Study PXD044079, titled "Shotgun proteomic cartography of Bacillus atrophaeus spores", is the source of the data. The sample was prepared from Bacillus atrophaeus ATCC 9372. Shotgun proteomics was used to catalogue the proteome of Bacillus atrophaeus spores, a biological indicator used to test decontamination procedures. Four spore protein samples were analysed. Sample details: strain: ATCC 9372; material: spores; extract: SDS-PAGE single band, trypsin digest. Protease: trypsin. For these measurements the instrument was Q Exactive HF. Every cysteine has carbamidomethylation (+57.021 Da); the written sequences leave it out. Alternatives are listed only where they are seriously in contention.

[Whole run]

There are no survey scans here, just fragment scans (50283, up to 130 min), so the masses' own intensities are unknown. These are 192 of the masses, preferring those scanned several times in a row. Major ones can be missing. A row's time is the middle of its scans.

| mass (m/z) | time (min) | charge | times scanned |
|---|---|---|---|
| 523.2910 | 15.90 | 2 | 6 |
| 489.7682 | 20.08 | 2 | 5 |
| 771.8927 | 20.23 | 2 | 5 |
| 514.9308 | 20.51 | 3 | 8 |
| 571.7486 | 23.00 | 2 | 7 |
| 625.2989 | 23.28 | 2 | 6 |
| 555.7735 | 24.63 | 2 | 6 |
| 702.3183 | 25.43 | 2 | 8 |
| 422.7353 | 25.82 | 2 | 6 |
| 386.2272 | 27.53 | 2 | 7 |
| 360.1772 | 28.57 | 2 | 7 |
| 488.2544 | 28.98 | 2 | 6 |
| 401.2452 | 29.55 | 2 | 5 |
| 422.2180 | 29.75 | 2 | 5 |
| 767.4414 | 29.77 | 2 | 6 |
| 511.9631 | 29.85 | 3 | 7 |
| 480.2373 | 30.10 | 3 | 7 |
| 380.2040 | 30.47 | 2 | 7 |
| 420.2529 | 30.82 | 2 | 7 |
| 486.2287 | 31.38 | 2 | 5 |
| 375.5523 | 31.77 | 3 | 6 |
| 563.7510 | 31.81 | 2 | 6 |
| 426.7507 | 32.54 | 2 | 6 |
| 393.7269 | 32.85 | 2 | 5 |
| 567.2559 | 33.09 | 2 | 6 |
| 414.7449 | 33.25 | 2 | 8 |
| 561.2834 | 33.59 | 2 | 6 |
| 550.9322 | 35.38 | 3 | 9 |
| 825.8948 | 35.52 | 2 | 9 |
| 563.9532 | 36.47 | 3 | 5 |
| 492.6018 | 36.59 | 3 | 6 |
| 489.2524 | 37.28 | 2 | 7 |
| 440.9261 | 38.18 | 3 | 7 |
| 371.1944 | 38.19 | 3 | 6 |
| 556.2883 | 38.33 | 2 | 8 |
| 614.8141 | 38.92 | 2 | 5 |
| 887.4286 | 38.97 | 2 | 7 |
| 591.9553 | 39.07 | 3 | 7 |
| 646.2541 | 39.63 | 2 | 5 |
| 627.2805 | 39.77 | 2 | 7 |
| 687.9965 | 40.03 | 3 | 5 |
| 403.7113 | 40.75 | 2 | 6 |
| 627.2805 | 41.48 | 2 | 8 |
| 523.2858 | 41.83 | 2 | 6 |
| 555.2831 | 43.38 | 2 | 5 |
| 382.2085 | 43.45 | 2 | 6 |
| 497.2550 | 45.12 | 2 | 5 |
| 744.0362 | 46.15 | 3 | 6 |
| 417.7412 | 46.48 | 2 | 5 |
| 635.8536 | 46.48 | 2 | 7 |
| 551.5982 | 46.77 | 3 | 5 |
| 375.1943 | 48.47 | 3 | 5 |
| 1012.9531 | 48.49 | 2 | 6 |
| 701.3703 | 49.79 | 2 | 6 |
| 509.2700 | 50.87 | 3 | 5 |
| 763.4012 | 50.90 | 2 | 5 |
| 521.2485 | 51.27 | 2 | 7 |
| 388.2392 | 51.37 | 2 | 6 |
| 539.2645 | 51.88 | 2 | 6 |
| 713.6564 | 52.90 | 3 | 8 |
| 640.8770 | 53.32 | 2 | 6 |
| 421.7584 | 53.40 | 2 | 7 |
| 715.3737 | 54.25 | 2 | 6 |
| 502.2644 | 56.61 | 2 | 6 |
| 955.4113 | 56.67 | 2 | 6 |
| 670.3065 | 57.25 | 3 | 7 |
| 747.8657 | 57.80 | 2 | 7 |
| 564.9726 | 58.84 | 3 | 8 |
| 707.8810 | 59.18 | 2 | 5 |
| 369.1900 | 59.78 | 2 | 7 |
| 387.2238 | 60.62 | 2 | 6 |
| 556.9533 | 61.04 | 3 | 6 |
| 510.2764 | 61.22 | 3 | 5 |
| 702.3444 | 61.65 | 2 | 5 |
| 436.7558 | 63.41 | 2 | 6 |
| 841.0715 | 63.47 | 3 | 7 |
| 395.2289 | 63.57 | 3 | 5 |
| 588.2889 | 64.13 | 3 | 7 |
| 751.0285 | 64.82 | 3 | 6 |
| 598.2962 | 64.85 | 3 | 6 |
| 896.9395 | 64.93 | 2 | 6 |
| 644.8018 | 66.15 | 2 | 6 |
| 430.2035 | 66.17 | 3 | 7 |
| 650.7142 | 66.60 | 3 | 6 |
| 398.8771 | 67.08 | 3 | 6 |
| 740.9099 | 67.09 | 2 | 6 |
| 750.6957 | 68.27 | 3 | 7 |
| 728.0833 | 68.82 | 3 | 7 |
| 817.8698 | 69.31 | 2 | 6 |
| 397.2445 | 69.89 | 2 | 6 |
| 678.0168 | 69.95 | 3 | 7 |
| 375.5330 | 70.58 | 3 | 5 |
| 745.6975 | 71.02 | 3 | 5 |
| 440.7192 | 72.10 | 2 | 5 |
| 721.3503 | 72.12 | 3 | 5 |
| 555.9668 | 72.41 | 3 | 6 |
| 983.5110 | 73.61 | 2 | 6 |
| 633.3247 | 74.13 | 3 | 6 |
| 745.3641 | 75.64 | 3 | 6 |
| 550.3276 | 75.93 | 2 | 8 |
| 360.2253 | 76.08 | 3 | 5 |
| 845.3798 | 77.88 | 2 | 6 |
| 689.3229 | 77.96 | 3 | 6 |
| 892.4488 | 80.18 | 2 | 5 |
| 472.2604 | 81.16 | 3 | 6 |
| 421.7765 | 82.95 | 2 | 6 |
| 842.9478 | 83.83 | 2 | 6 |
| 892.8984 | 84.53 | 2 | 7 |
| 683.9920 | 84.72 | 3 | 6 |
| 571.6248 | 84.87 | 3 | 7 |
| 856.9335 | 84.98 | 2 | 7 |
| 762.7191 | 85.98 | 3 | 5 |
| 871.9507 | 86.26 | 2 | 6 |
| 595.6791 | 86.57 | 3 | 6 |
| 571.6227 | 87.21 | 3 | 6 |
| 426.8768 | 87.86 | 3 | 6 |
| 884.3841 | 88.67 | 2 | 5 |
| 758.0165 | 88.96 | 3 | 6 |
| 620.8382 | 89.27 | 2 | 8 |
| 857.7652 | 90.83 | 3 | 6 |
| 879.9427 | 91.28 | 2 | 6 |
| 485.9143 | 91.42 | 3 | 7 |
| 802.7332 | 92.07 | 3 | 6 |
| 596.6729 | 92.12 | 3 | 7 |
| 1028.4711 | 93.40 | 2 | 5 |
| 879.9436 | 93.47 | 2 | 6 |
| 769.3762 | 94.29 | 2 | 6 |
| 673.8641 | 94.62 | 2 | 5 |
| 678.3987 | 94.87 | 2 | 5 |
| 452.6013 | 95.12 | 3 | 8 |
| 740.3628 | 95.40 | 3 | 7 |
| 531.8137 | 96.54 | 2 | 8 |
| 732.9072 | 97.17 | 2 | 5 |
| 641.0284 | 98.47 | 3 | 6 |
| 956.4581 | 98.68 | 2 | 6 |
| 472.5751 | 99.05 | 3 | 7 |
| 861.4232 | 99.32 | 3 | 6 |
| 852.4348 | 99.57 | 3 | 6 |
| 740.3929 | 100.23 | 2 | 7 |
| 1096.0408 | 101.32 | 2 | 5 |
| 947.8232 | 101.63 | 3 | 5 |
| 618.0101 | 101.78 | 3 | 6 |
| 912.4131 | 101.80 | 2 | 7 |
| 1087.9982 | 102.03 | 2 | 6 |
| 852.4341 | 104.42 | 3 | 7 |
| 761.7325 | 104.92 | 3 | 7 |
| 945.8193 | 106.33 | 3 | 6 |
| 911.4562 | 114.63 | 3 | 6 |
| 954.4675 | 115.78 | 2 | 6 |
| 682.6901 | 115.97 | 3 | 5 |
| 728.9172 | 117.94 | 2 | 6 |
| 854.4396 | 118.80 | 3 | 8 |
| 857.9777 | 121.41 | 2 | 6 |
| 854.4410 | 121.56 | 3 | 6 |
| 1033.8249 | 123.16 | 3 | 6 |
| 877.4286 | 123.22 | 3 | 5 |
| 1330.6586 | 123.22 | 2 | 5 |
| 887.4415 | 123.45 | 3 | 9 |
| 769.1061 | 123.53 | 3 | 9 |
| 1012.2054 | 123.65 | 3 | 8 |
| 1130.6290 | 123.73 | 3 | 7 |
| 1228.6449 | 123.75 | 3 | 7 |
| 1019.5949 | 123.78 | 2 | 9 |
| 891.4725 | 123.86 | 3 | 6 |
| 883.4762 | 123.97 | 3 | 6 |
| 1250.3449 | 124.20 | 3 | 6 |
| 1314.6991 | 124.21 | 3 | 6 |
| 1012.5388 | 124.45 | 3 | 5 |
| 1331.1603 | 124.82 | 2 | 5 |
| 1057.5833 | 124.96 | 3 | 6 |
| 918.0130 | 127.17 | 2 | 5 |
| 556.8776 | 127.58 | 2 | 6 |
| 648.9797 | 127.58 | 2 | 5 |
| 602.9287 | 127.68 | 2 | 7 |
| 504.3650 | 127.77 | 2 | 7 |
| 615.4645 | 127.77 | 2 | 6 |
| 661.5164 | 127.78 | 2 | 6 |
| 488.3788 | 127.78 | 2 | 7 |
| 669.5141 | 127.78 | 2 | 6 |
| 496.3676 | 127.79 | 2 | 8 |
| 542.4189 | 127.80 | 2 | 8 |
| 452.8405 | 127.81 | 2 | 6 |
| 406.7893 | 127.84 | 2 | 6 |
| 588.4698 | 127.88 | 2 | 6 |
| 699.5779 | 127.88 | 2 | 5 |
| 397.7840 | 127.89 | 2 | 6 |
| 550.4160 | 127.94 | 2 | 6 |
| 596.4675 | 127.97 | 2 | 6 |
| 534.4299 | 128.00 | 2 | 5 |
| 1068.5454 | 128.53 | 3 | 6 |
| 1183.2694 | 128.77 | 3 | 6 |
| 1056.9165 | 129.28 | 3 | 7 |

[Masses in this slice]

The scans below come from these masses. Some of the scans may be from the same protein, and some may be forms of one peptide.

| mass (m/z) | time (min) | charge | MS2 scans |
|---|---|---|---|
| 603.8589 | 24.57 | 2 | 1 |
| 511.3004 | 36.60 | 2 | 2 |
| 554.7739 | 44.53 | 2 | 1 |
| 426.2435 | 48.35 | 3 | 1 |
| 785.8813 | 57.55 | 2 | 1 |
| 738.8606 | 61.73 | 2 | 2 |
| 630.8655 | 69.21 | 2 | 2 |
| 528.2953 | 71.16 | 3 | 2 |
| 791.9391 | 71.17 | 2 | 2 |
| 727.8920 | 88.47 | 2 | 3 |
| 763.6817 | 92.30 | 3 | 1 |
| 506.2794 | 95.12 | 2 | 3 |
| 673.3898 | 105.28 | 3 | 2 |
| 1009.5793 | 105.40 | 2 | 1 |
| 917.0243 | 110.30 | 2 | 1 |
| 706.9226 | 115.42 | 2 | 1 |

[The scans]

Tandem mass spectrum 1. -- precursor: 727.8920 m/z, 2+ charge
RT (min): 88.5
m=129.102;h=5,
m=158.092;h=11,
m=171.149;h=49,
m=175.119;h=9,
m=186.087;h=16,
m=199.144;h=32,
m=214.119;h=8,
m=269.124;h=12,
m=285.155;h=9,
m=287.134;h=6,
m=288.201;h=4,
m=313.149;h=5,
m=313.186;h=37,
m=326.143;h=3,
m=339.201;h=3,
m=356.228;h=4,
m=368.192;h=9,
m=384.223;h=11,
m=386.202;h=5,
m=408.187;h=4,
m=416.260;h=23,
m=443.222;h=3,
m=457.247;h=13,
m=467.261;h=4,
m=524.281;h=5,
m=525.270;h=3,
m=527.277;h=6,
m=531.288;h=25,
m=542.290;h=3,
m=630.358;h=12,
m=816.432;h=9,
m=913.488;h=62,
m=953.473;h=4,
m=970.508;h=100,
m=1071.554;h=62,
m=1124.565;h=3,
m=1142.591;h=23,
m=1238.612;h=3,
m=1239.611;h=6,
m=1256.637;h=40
Peptide: VVNATGPWVDQLR [confident, 99%]
Protein: Glycerol-3-phosphate dehydrogenase (BATR1942_02250, A0ABM5LUL1)
Assignments: {"y8": 970.508, "y7": 913.488, "y9": 1071.554, "a2": 171.149, "y11": 1256.637, "b3": 313.186, "b2": 199.144, "y4": 531.288, "y10": 1142.591, "y3": 416.260, "NA internal": 186.087, "y7²⁺": 457.247, "NAT-H2O internal": 269.124, "y5": 630.358, "b4": 384.223, "y1-NH3": 158.092, "VNA internal": 285.155, "y6": 816.432, "y1": 175.119, "VN internal": 214.119, "y9-H2O²⁺": 527.277, "y11-NH3": 1239.611, "NAT internal": 287.134, "b6-H2O": 524.281, "VNAT internal": 386.202, "a4": 356.228, "y2": 288.201, "y8-NH3": 953.473, "b5-H2O": 467.261, "b6-NH3": 525.270, "b6": 542.290}

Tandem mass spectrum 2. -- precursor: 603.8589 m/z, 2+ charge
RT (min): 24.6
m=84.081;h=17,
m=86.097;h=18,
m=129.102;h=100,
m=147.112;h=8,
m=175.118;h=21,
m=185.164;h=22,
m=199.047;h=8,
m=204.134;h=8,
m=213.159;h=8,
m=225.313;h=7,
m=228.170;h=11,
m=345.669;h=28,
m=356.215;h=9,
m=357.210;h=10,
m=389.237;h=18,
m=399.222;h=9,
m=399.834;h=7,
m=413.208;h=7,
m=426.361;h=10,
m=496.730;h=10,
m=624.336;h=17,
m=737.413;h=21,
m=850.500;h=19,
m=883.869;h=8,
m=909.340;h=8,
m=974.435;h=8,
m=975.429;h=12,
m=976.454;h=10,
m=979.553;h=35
Peptide: VKELLYEKGK [confident, 99%]
Protein: Glycerol-3-phosphate dehydrogenase (BATR1942_02250, A0ABM5LUL1)
Assignments: {"y1-H2O": 129.102, "y8": 979.553, "y6": 737.413, "y7": 850.500, "Imm-L/I": 86.097, "y5": 624.336, "Imm-K-NH3": 84.081, "b2": 228.170, "b3": 357.210, "ELL internal": 356.215, "y2": 204.134, "y1": 147.112}

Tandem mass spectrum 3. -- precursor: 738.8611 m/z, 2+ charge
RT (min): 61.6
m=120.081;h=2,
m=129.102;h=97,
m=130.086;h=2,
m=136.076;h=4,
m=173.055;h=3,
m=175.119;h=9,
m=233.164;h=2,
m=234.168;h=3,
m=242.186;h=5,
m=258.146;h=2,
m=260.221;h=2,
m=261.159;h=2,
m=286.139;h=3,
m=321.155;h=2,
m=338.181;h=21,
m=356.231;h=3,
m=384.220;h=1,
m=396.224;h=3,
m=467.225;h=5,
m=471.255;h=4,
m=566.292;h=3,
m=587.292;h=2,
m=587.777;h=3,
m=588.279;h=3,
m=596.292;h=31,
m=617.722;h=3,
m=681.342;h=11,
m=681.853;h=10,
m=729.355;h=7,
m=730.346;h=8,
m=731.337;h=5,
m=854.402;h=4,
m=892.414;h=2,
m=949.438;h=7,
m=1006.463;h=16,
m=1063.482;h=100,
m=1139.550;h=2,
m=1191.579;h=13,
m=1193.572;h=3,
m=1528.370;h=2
Peptide: DGLKGGGYYVEYR [confident, 99%]
Protein: Glycerol-3-phosphate dehydrogenase (BATR1942_02250, A0ABM5LUL1)
Assignments: {"y9": 1063.482, "y10²⁺": 596.292, "y2": 338.181, "y8": 1006.463, "y10": 1191.579, "y12²⁺": 681.342, "y1": 175.119, "precursor-NH3²⁺": 730.346, "y5": 729.355, "y7": 949.438, "LK internal": 242.186, "b8-NH3": 731.337, "y3": 467.225, "b5": 471.255, "Imm-Y": 136.076, "b3": 286.139, "b4-H2O": 396.224, "y4": 566.292, "y10-NH3²⁺ 13C": 588.279, "y10-NH3²⁺": 587.777, "GLKG internal": 356.231, "b2": 173.055, "a3": 258.146, "y6": 892.414, "y2-NH3": 321.155, "y10-H2O²⁺": 587.292}

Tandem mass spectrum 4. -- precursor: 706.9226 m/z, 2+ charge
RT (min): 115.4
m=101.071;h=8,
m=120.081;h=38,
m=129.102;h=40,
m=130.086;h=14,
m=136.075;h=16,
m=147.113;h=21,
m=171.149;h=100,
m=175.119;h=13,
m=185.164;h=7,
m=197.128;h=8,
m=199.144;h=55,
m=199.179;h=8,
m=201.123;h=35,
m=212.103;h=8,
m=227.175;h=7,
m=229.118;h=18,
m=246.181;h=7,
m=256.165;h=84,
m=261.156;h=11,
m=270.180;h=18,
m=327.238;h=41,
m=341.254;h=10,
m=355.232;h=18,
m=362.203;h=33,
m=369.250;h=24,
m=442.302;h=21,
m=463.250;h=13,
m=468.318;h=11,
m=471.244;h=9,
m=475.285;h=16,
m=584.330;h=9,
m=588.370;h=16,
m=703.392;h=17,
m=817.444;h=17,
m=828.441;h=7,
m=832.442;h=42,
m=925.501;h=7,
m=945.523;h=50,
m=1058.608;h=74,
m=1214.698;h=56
Peptide: VVGVLIEDLLTNK [confident, 99%]
Protein: Glycerol-3-phosphate dehydrogenase (BATR1942_02250, A0ABM5LUL1)
Assignments: {"a2": 171.149, "b3": 256.165, "y9": 1058.608, "y11": 1214.698, "b2": 199.144, "y8": 945.523, "y7": 832.442, "a4": 327.238, "y1-H2O": 129.102, "DL-CO internal": 201.123, "y3": 362.203, "VGVL internal": 369.250, "y1": 147.113, "b4": 355.232, "GVL internal": 270.180, "DL internal": 229.118, "y6": 703.392, "y4": 475.285, "y5": 588.370, "y1-NH3": 130.086, "y2": 261.156, "b5": 468.318, "LIED internal": 471.244, "LI-CO internal": 199.179, "LI internal": 227.175}

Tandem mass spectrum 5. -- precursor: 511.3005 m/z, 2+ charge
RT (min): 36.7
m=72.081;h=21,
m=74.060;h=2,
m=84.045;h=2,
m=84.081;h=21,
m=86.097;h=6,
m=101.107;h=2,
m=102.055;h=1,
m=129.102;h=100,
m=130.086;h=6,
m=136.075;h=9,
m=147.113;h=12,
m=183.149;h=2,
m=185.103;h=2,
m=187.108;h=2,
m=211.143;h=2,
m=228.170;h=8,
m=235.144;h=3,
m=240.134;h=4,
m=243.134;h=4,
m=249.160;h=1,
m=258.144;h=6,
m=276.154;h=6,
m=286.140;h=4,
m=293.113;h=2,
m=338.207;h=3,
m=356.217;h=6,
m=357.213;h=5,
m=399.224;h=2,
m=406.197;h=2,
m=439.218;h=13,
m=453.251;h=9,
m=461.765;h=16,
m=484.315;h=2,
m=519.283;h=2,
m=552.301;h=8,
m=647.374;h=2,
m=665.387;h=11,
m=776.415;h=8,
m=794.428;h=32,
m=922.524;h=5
Compared with scan 2, this peptide measures about 185.12 Da lighter. Recurring here: that scan's b2, b3 and y1. Moved by the same mass: scan 2's y5 to 439.218 (y3 here), y6 to 552.301 (y4 here), y7 to 665.387 (y5 here), y8 to 794.428 (y6 here).
Peptide: VKELLYEK [confident, 99%]
Protein: Glycerol-3-phosphate dehydrogenase (BATR1942_02250, A0ABM5LUL1)
Assignments: {"y1-H2O": 129.102, "y6": 794.428, "Imm-V": 72.081, "Imm-K-NH3": 84.081, "y7²⁺": 461.765, "y3": 439.218, "y1": 147.113, "y5": 665.387, "Imm-Y": 136.075, "y7-NH3²⁺": 453.251, "y4": 552.301, "b2": 228.170, "y6-H2O": 776.415, "y2": 276.154, "Imm-L/I": 86.097, "y2-H2O": 258.144, "y1-NH3": 130.086, "ELL internal": 356.217, "y7": 922.524, "b3": 357.213, "EL internal": 243.134, "ELL-H2O internal": 338.207, "b2-NH3": 211.143, "ELLY internal": 519.283, "YE internal": 293.113, "LYE internal": 406.197, "Imm-E-H2O": 84.045, "y5-H2O": 647.374, "KELL internal": 484.315, "Imm-K": 101.107, "Imm-E": 102.055}

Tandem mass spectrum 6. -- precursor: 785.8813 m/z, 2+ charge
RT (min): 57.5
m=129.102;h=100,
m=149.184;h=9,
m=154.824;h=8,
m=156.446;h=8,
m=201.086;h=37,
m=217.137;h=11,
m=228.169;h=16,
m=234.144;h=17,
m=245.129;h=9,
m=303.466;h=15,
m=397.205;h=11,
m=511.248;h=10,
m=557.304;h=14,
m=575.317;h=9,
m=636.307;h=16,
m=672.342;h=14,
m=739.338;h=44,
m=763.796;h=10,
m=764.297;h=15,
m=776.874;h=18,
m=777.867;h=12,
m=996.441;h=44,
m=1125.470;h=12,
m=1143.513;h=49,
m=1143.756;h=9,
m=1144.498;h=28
Peptide: EAVKFGAEPMNYSK [confident, 99%]
Protein: Glycerol-3-phosphate dehydrogenase (BATR1942_02250, A0ABM5LUL1)
Assignments: {"y1-H2O": 129.102, "y10": 1143.513, "y9": 996.441, "y6": 739.338, "b2": 201.086, "precursor-H2O²⁺": 776.874, "y2": 234.144, "y11²⁺": 636.307, "VK internal": 228.169, "b5-H2O": 557.304, "y3": 397.205, "y4": 511.248, "b5": 575.317}

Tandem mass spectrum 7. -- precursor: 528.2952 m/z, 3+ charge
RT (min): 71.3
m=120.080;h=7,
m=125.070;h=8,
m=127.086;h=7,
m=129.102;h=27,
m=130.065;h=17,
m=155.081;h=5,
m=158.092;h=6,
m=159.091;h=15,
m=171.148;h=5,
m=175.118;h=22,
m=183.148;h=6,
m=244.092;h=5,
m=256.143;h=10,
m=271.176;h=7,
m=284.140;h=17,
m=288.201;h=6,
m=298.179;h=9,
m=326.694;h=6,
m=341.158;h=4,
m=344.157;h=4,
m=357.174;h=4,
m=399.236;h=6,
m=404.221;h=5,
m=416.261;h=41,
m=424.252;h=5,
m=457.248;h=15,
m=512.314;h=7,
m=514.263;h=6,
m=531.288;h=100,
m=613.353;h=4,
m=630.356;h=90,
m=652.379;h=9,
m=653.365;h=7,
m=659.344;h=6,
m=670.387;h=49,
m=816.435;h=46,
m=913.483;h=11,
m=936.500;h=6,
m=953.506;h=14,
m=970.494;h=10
Compared with scan 1, this peptide measures about 128.09 Da heavier. The peaks in common include scan 1's y2, y3, y4, y5, y6, y7, y7²⁺ and y8. Shifted by that mass: scan 1's b4 to 512.314 (b5 here), b6 to 670.387 (b7 here).
Peptide: KVVNATGPWVDQLR [confident, 99%]
Protein: Glycerol-3-phosphate dehydrogenase (BATR1942_02250, A0ABM5LUL1)
Assignments: {"y4": 531.288, "y5": 630.356, "b7": 670.387, "y6": 816.435, "y3": 416.261, "y1": 175.118, "PW internal": 284.140, "y7²⁺": 457.248, "Imm-W": 159.091, "b9": 953.506, "y7": 913.483, "PW-CO internal": 256.143, "y8": 970.494, "b6-H2O²⁺": 298.179, "b7-H2O": 652.379, "b5": 512.314, "b7-NH3": 653.365, "y2-NH3": 271.176, "GP-CO internal": 127.086, "b7-H2O²⁺": 326.694, "y3-NH3": 399.236, "b9-NH3": 936.500, "y1-NH3": 158.092, "y2": 288.201, "y4-NH3": 514.263, "GP internal": 155.081, "b4-NH3": 424.252, "DQ internal": 244.092, "GPW internal": 341.158, "NATG internal": 344.157, "DQL internal": 357.174}

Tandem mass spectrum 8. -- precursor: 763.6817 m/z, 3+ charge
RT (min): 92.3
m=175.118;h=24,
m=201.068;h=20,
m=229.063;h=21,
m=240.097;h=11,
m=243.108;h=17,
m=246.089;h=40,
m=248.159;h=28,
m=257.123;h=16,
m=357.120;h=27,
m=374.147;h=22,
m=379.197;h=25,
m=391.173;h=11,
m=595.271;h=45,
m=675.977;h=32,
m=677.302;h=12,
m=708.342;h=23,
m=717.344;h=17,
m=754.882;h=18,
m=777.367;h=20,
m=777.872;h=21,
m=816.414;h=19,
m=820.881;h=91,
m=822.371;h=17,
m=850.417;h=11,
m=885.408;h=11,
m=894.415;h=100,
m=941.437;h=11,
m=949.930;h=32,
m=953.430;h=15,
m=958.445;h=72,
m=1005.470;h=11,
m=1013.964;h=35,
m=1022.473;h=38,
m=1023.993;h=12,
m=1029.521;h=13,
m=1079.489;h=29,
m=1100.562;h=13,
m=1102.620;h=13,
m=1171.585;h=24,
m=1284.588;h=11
Peptide: MNQQFSSLERDNMLSEMTK [confident, 99%]
Protein: Glycerol-3-phosphate dehydrogenase (BATR1942_02250, A0ABM5LUL1)
Assignments: {"y15²⁺": 894.415, "y14²⁺": 820.881, "y16²⁺": 958.445, "y5": 595.271, "b2": 246.089, "y17²⁺": 1022.473, "y17-NH3²⁺": 1013.964, "y16-NH3²⁺": 949.930, "y18²⁺": 1079.489, "y2": 248.159, "b3-NH3": 357.120, "y3": 379.197, "y6": 708.342, "b3": 374.147, "b2-NH3": 229.063, "y13²⁺ 13C": 777.872, "y13²⁺": 777.367, "y7-NH3": 822.371, "NQ internal": 243.108, "QQ internal": 257.123, "y8": 953.430, "y11²⁺": 677.302, "y15-H2O²⁺": 885.408}

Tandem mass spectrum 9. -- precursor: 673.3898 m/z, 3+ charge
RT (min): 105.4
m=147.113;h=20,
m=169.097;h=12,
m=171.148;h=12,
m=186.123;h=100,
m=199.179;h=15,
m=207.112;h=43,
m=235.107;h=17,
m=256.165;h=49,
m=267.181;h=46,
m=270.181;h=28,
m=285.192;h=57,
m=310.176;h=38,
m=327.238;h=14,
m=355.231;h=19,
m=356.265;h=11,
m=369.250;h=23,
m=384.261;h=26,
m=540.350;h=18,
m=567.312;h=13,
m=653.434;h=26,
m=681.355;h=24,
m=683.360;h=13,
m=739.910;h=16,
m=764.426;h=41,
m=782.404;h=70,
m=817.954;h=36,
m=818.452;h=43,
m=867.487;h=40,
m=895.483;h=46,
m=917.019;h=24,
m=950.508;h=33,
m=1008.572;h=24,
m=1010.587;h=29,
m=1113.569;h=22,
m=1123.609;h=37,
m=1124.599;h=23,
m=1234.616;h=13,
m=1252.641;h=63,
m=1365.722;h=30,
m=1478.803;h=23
Peptide: GKVVGVLIEDLLTNKEYK [confident, 99%]
Protein: Glycerol-3-phosphate dehydrogenase (BATR1942_02250, A0ABM5LUL1)
Assignments: {"b2": 186.123, "y6": 782.404, "y10": 1252.641, "b3": 285.192, "VVG internal": 256.165, "b3-H2O": 267.181, "y7": 895.483, "y14²⁺ 13C": 818.452, "y15²⁺": 867.487, "y2": 310.176, "y14²⁺": 817.954, "y11": 1365.722, "b10": 1010.587, "GVL internal": 270.181, "b4": 384.261, "b7": 653.434, "y5": 681.355, "y8": 1008.572, "y16²⁺": 917.019, "y12": 1478.803, "VGVL internal": 369.250, "y1": 147.113, "VVGV internal": 355.231, "b6": 540.350, "y12²⁺": 739.910, "KVV internal": 327.238, "y4": 567.312, "y11²⁺": 683.360, "b2-NH3": 169.097, "a4": 356.265}

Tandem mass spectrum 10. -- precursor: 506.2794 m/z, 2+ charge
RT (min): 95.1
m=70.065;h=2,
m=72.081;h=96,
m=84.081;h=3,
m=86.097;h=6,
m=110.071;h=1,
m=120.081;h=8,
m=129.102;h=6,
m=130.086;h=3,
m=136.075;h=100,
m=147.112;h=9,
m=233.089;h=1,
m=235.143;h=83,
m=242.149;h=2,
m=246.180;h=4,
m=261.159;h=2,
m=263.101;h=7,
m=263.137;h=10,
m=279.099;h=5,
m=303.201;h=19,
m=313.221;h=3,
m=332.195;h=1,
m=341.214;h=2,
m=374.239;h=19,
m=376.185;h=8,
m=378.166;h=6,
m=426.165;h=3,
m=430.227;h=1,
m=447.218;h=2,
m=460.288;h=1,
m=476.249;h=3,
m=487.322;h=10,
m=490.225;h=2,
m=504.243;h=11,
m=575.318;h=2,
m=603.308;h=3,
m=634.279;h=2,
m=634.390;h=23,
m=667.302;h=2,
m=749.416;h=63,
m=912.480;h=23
Peptide: VYDFLAGVK [confident, 99%]
Protein: Glycerol-3-phosphate dehydrogenase (BATR1942_02250, A0ABM5LUL1)
Assignments: {"Imm-Y": 136.075, "Imm-V": 72.081, "a2": 235.143, "y7": 749.416, "y6": 634.390, "y8": 912.480, "y4": 374.239, "y3": 303.201, "b2": 263.137, "y5": 487.322, "y1": 147.112, "Imm-F": 120.081, "DFL internal": 376.185, "DF internal": 263.101, "y1-H2O": 129.102, "Imm-L/I": 86.097, "b3": 378.166, "YD internal": 279.099, "y2": 246.180, "YDF internal": 426.165, "y1-NH3": 130.086, "Imm-K-NH3": 84.081, "DFLA internal": 447.218, "FL internal": 261.159, "LAG internal": 242.149, "FLA internal": 332.195}

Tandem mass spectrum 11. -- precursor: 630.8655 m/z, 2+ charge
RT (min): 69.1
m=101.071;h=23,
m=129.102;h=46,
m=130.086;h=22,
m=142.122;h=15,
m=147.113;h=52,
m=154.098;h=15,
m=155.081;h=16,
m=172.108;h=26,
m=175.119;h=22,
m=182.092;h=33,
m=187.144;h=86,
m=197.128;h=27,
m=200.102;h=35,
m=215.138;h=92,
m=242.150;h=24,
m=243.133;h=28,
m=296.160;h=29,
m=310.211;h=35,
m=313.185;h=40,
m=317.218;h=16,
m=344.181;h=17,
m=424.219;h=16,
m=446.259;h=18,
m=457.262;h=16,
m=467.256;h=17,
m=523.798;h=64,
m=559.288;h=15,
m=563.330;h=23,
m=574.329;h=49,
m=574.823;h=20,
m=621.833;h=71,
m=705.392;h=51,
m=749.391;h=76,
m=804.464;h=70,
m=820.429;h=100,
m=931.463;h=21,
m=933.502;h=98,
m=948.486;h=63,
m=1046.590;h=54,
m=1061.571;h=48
Peptide: LTIEVMKEAVK [confident, 99%]
Protein: Glycerol-3-phosphate dehydrogenase (BATR1942_02250, A0ABM5LUL1)
Assignments: {"y8": 933.502, "b2": 215.138, "a2": 187.144, "y7": 804.464, "y9²⁺": 523.798, "y9": 1046.590, "y1": 147.113, "y6": 705.392, "y1-H2O": 129.102, "b3-H2O": 310.211, "IE internal": 243.133, "b2-H2O": 197.128, "y1-NH3": 130.086, "y4": 446.259, "TIE internal": 344.181, "y8²⁺": 467.256, "y3": 317.218, "b4": 457.262}
Likely co-fragmented peptide: QALQAGEQFIR, 2+, precursor 630.84. Ions: y1 175.119, b2 200.102, b3 313.185, y4 563.330, y6 749.391, y7 820.429, y8 948.486, y9 1061.571

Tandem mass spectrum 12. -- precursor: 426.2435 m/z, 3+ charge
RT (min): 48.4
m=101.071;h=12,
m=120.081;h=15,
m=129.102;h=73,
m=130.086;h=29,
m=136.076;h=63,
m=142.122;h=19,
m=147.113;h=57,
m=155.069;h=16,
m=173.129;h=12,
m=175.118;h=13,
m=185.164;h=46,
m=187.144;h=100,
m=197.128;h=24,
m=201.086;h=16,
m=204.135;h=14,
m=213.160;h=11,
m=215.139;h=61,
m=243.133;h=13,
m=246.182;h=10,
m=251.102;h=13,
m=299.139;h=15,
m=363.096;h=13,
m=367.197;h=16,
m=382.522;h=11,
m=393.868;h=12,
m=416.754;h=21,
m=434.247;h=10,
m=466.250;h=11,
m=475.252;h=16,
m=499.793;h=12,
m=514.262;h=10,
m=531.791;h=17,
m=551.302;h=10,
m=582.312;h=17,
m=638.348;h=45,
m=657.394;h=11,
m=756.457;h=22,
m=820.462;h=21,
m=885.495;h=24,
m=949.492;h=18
Against scan 11, this peptide measures about 15.99 Da heavier. Shared peaks include that scan's b2 and y1. Moved by the same mass, divided by the ion's charge: that scan's y7 to 820.462, y8 to 949.492, y8²⁺ to 475.252, y9²⁺ to 531.791.
Peptide: LTIEVM[Oxidation]KEAVK [confident, 99%]
Protein: Glycerol-3-phosphate dehydrogenase (BATR1942_02250, A0ABM5LUL1)
Assignments: {"a2": 187.144, "y1-H2O": 129.102, "b2": 215.139, "y1": 147.113, "y1-NH3": 130.086, "y8-CH4SO": 885.495, "b2-H2O": 197.128, "y7-CH4SO": 756.457, "y7": 820.462, "y8": 949.492, "y9²⁺": 531.791, "y10²⁺": 582.312, "EA internal": 201.086, "y8²⁺": 475.252, "IE internal": 243.133, "y9-CH4SO²⁺": 499.793, "y6-CH4SO": 657.394, "y8-H2O²⁺": 466.250, "y2": 246.182}

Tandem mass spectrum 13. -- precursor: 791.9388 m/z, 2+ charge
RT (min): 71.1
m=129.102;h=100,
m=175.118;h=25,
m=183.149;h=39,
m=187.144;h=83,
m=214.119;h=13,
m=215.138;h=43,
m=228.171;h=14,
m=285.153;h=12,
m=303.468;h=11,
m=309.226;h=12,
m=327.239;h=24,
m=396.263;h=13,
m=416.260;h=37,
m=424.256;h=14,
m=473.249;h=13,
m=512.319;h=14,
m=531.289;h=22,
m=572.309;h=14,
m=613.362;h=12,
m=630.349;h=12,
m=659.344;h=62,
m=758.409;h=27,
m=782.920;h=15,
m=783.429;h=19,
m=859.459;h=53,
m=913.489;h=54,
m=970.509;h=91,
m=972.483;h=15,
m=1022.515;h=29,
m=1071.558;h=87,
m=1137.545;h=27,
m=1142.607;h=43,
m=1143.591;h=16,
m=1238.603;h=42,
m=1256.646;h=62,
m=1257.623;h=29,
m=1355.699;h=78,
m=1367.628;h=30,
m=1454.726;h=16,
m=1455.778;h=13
The same neutral mass as scan 7, at another charge and at about the same time. Recurring here: that scan's b5, y1, y3, y4, y5, y7 and y8.
Peptide: KVVNATGPWVDQLR [confident, 99%]
Protein: Glycerol-3-phosphate dehydrogenase (BATR1942_02250, A0ABM5LUL1)
Assignments: {"y8": 970.509, "y9": 1071.558, "y12": 1355.699, "y11": 1256.646, "y7": 913.489, "y10": 1142.607, "y3": 416.260, "y1": 175.118, "b3": 327.239, "y4": 531.289, "precursor-NH3²⁺": 783.429, "precursor-H2O²⁺": 782.920, "b5": 512.319, "b2": 228.171, "b4-NH3": 424.256, "VN internal": 214.119, "y5": 630.349, "b3-H2O": 309.226, "VNA internal": 285.153, "b6": 613.362}

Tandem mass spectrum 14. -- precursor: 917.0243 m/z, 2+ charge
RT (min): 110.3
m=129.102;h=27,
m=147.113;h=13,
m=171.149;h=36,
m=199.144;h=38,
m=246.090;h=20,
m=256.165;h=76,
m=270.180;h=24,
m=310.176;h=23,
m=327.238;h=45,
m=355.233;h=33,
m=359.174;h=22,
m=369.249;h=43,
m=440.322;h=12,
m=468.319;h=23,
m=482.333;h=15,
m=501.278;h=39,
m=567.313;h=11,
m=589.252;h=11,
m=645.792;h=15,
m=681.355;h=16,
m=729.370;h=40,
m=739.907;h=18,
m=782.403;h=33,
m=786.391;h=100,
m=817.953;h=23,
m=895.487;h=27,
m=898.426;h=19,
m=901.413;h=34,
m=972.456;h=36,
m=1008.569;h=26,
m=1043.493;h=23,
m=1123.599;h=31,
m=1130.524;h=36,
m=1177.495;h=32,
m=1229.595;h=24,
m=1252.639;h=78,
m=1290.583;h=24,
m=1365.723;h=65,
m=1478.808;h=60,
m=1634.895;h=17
Compared with scan 9, this peptide measures about 185.11 Da lighter. Shared peaks include that scan's y6, y7, y8, y10, y11, y12, y12²⁺ and y14²⁺. Shifted by that mass: that scan's b4 to 199.144 (b2 here), b6 to 355.233 (b4 here), b7 to 468.319 (b5 here).
Peptide: VVGVLIEDLLTNKEYK [confident, 99%]
Protein: Glycerol-3-phosphate dehydrogenase (BATR1942_02250, A0ABM5LUL1)
Assignments: {"y10": 1252.639, "b3": 256.165, "y11": 1365.723, "y12": 1478.808, "a4": 327.238, "VGVL internal": 369.249, "b2": 199.144, "a2": 171.149, "y6": 782.403, "b4": 355.233, "y9": 1123.599, "y1-H2O": 129.102, "y7": 895.487, "y8": 1008.569, "GVL internal": 270.180, "b5": 468.319, "y14²⁺": 817.953, "y2": 310.176, "y12²⁺": 739.907, "y14": 1634.895, "y5": 681.355, "y1": 147.113, "a5": 440.322, "y4": 567.313}

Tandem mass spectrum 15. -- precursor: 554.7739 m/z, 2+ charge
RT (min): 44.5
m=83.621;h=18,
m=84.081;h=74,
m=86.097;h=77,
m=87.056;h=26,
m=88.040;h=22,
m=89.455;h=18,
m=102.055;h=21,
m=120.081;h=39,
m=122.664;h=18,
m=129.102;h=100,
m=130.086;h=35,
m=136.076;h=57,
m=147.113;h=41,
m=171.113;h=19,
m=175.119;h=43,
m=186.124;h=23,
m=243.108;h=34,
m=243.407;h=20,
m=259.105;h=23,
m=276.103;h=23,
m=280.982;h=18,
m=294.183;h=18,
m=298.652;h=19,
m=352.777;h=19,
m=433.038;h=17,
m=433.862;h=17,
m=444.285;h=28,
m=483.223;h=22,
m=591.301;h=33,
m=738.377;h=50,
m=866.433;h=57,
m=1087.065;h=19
Peptide: NQQFSSLER [leaning, 80%]
Protein: Glycerol-3-phosphate dehydrogenase (BATR1942_02250, A0ABM5LUL1), if the peptide is right
Assignments: {"Imm-L/I": 86.097, "y7": 866.433, "y6": 738.377, "y1": 175.119, "Imm-F": 120.081, "b2": 243.108, "y5": 591.301, "a1": 87.056, "Imm-E": 102.055}

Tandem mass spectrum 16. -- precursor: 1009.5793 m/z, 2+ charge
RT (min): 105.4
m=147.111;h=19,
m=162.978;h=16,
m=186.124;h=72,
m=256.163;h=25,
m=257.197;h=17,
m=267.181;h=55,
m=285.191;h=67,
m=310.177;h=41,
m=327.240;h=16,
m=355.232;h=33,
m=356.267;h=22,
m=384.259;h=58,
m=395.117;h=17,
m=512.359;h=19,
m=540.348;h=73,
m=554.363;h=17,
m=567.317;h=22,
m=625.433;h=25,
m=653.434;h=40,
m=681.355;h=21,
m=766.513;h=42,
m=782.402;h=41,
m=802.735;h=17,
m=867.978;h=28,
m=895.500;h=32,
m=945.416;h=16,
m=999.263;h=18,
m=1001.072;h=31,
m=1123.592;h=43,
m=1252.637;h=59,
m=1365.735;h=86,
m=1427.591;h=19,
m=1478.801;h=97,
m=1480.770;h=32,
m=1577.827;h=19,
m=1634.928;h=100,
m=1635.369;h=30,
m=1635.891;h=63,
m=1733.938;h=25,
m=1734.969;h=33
The same neutral mass as scan 9, at another charge and at about the same time. Recurring here: scan 9's y2, y4, y5, y6, y7, y10, y11 and y12.
Peptide: GKVVGVLIEDLLTNKEYK [confident, 99%]
Protein: Glycerol-3-phosphate dehydrogenase (BATR1942_02250, A0ABM5LUL1)
Assignments: {"y14": 1634.928, "y12": 1478.801, "y11": 1365.735, "b6": 540.348, "b2": 186.124, "b3": 285.191, "y10": 1252.637, "b4": 384.259, "b3-H2O": 267.181, "y9": 1123.592, "b8": 766.513, "y6": 782.402, "y2": 310.177, "b7": 653.434, "VVGV internal": 355.232, "y7": 895.500, "precursor-NH3²⁺": 1001.072, "y15": 1733.938, "VVG internal": 256.163, "y4": 567.317, "a4": 356.267, "y5": 681.355, "y1": 147.111, "a3": 257.197, "KVV internal": 327.240}

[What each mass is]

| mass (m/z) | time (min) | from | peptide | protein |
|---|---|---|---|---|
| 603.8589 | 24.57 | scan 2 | VKELLYEKGK | Glycerol-3-phosphate dehydrogenase (A0ABM5LUL1) |
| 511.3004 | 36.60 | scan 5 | VKELLYEK | Glycerol-3-phosphate dehydrogenase (A0ABM5LUL1) |
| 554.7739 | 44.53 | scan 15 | NQQFSSLER (uncertain) | Glycerol-3-phosphate dehydrogenase (A0ABM5LUL1), if the peptide is right |
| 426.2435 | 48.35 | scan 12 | LTIEVM[Oxidation]KEAVK | Glycerol-3-phosphate dehydrogenase (A0ABM5LUL1) |
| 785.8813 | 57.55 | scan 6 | EAVKFGAEPMNYSK | Glycerol-3-phosphate dehydrogenase (A0ABM5LUL1) |
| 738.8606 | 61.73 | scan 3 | DGLKGGGYYVEYR | Glycerol-3-phosphate dehydrogenase (A0ABM5LUL1) |
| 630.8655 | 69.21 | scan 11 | LTIEVMKEAVK | Glycerol-3-phosphate dehydrogenase (A0ABM5LUL1) |
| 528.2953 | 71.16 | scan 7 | KVVNATGPWVDQLR | Glycerol-3-phosphate dehydrogenase (A0ABM5LUL1) |
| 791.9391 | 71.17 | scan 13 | KVVNATGPWVDQLR | Glycerol-3-phosphate dehydrogenase (A0ABM5LUL1) |
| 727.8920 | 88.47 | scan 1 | VVNATGPWVDQLR | Glycerol-3-phosphate dehydrogenase (A0ABM5LUL1) |
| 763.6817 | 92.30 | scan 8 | MNQQFSSLERDNMLSEMTK | Glycerol-3-phosphate dehydrogenase (A0ABM5LUL1) |
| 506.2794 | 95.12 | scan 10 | VYDFLAGVK | Glycerol-3-phosphate dehydrogenase (A0ABM5LUL1) |
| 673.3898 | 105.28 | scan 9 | GKVVGVLIEDLLTNKEYK | Glycerol-3-phosphate dehydrogenase (A0ABM5LUL1) |
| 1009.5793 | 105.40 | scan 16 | GKVVGVLIEDLLTNKEYK | Glycerol-3-phosphate dehydrogenase (A0ABM5LUL1) |
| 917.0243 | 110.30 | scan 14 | VVGVLIEDLLTNKEYK | Glycerol-3-phosphate dehydrogenase (A0ABM5LUL1) |
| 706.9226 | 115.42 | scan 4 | VVGVLIEDLLTNK | Glycerol-3-phosphate dehydrogenase (A0ABM5LUL1) |

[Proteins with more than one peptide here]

- Scans 1, 2, 3, 4, 5, 6, 7, 8, 9, 10, 11, 12, 13, 14 and 16: 12 peptides of Glycerol-3-phosphate dehydrogenase (BATR1942_02250, A0ABM5LUL1). These scans cover residues 1-19, 126-134, 157-169, 175-221 and 226-239 of its 554 residues. Scan 15 may belong here too.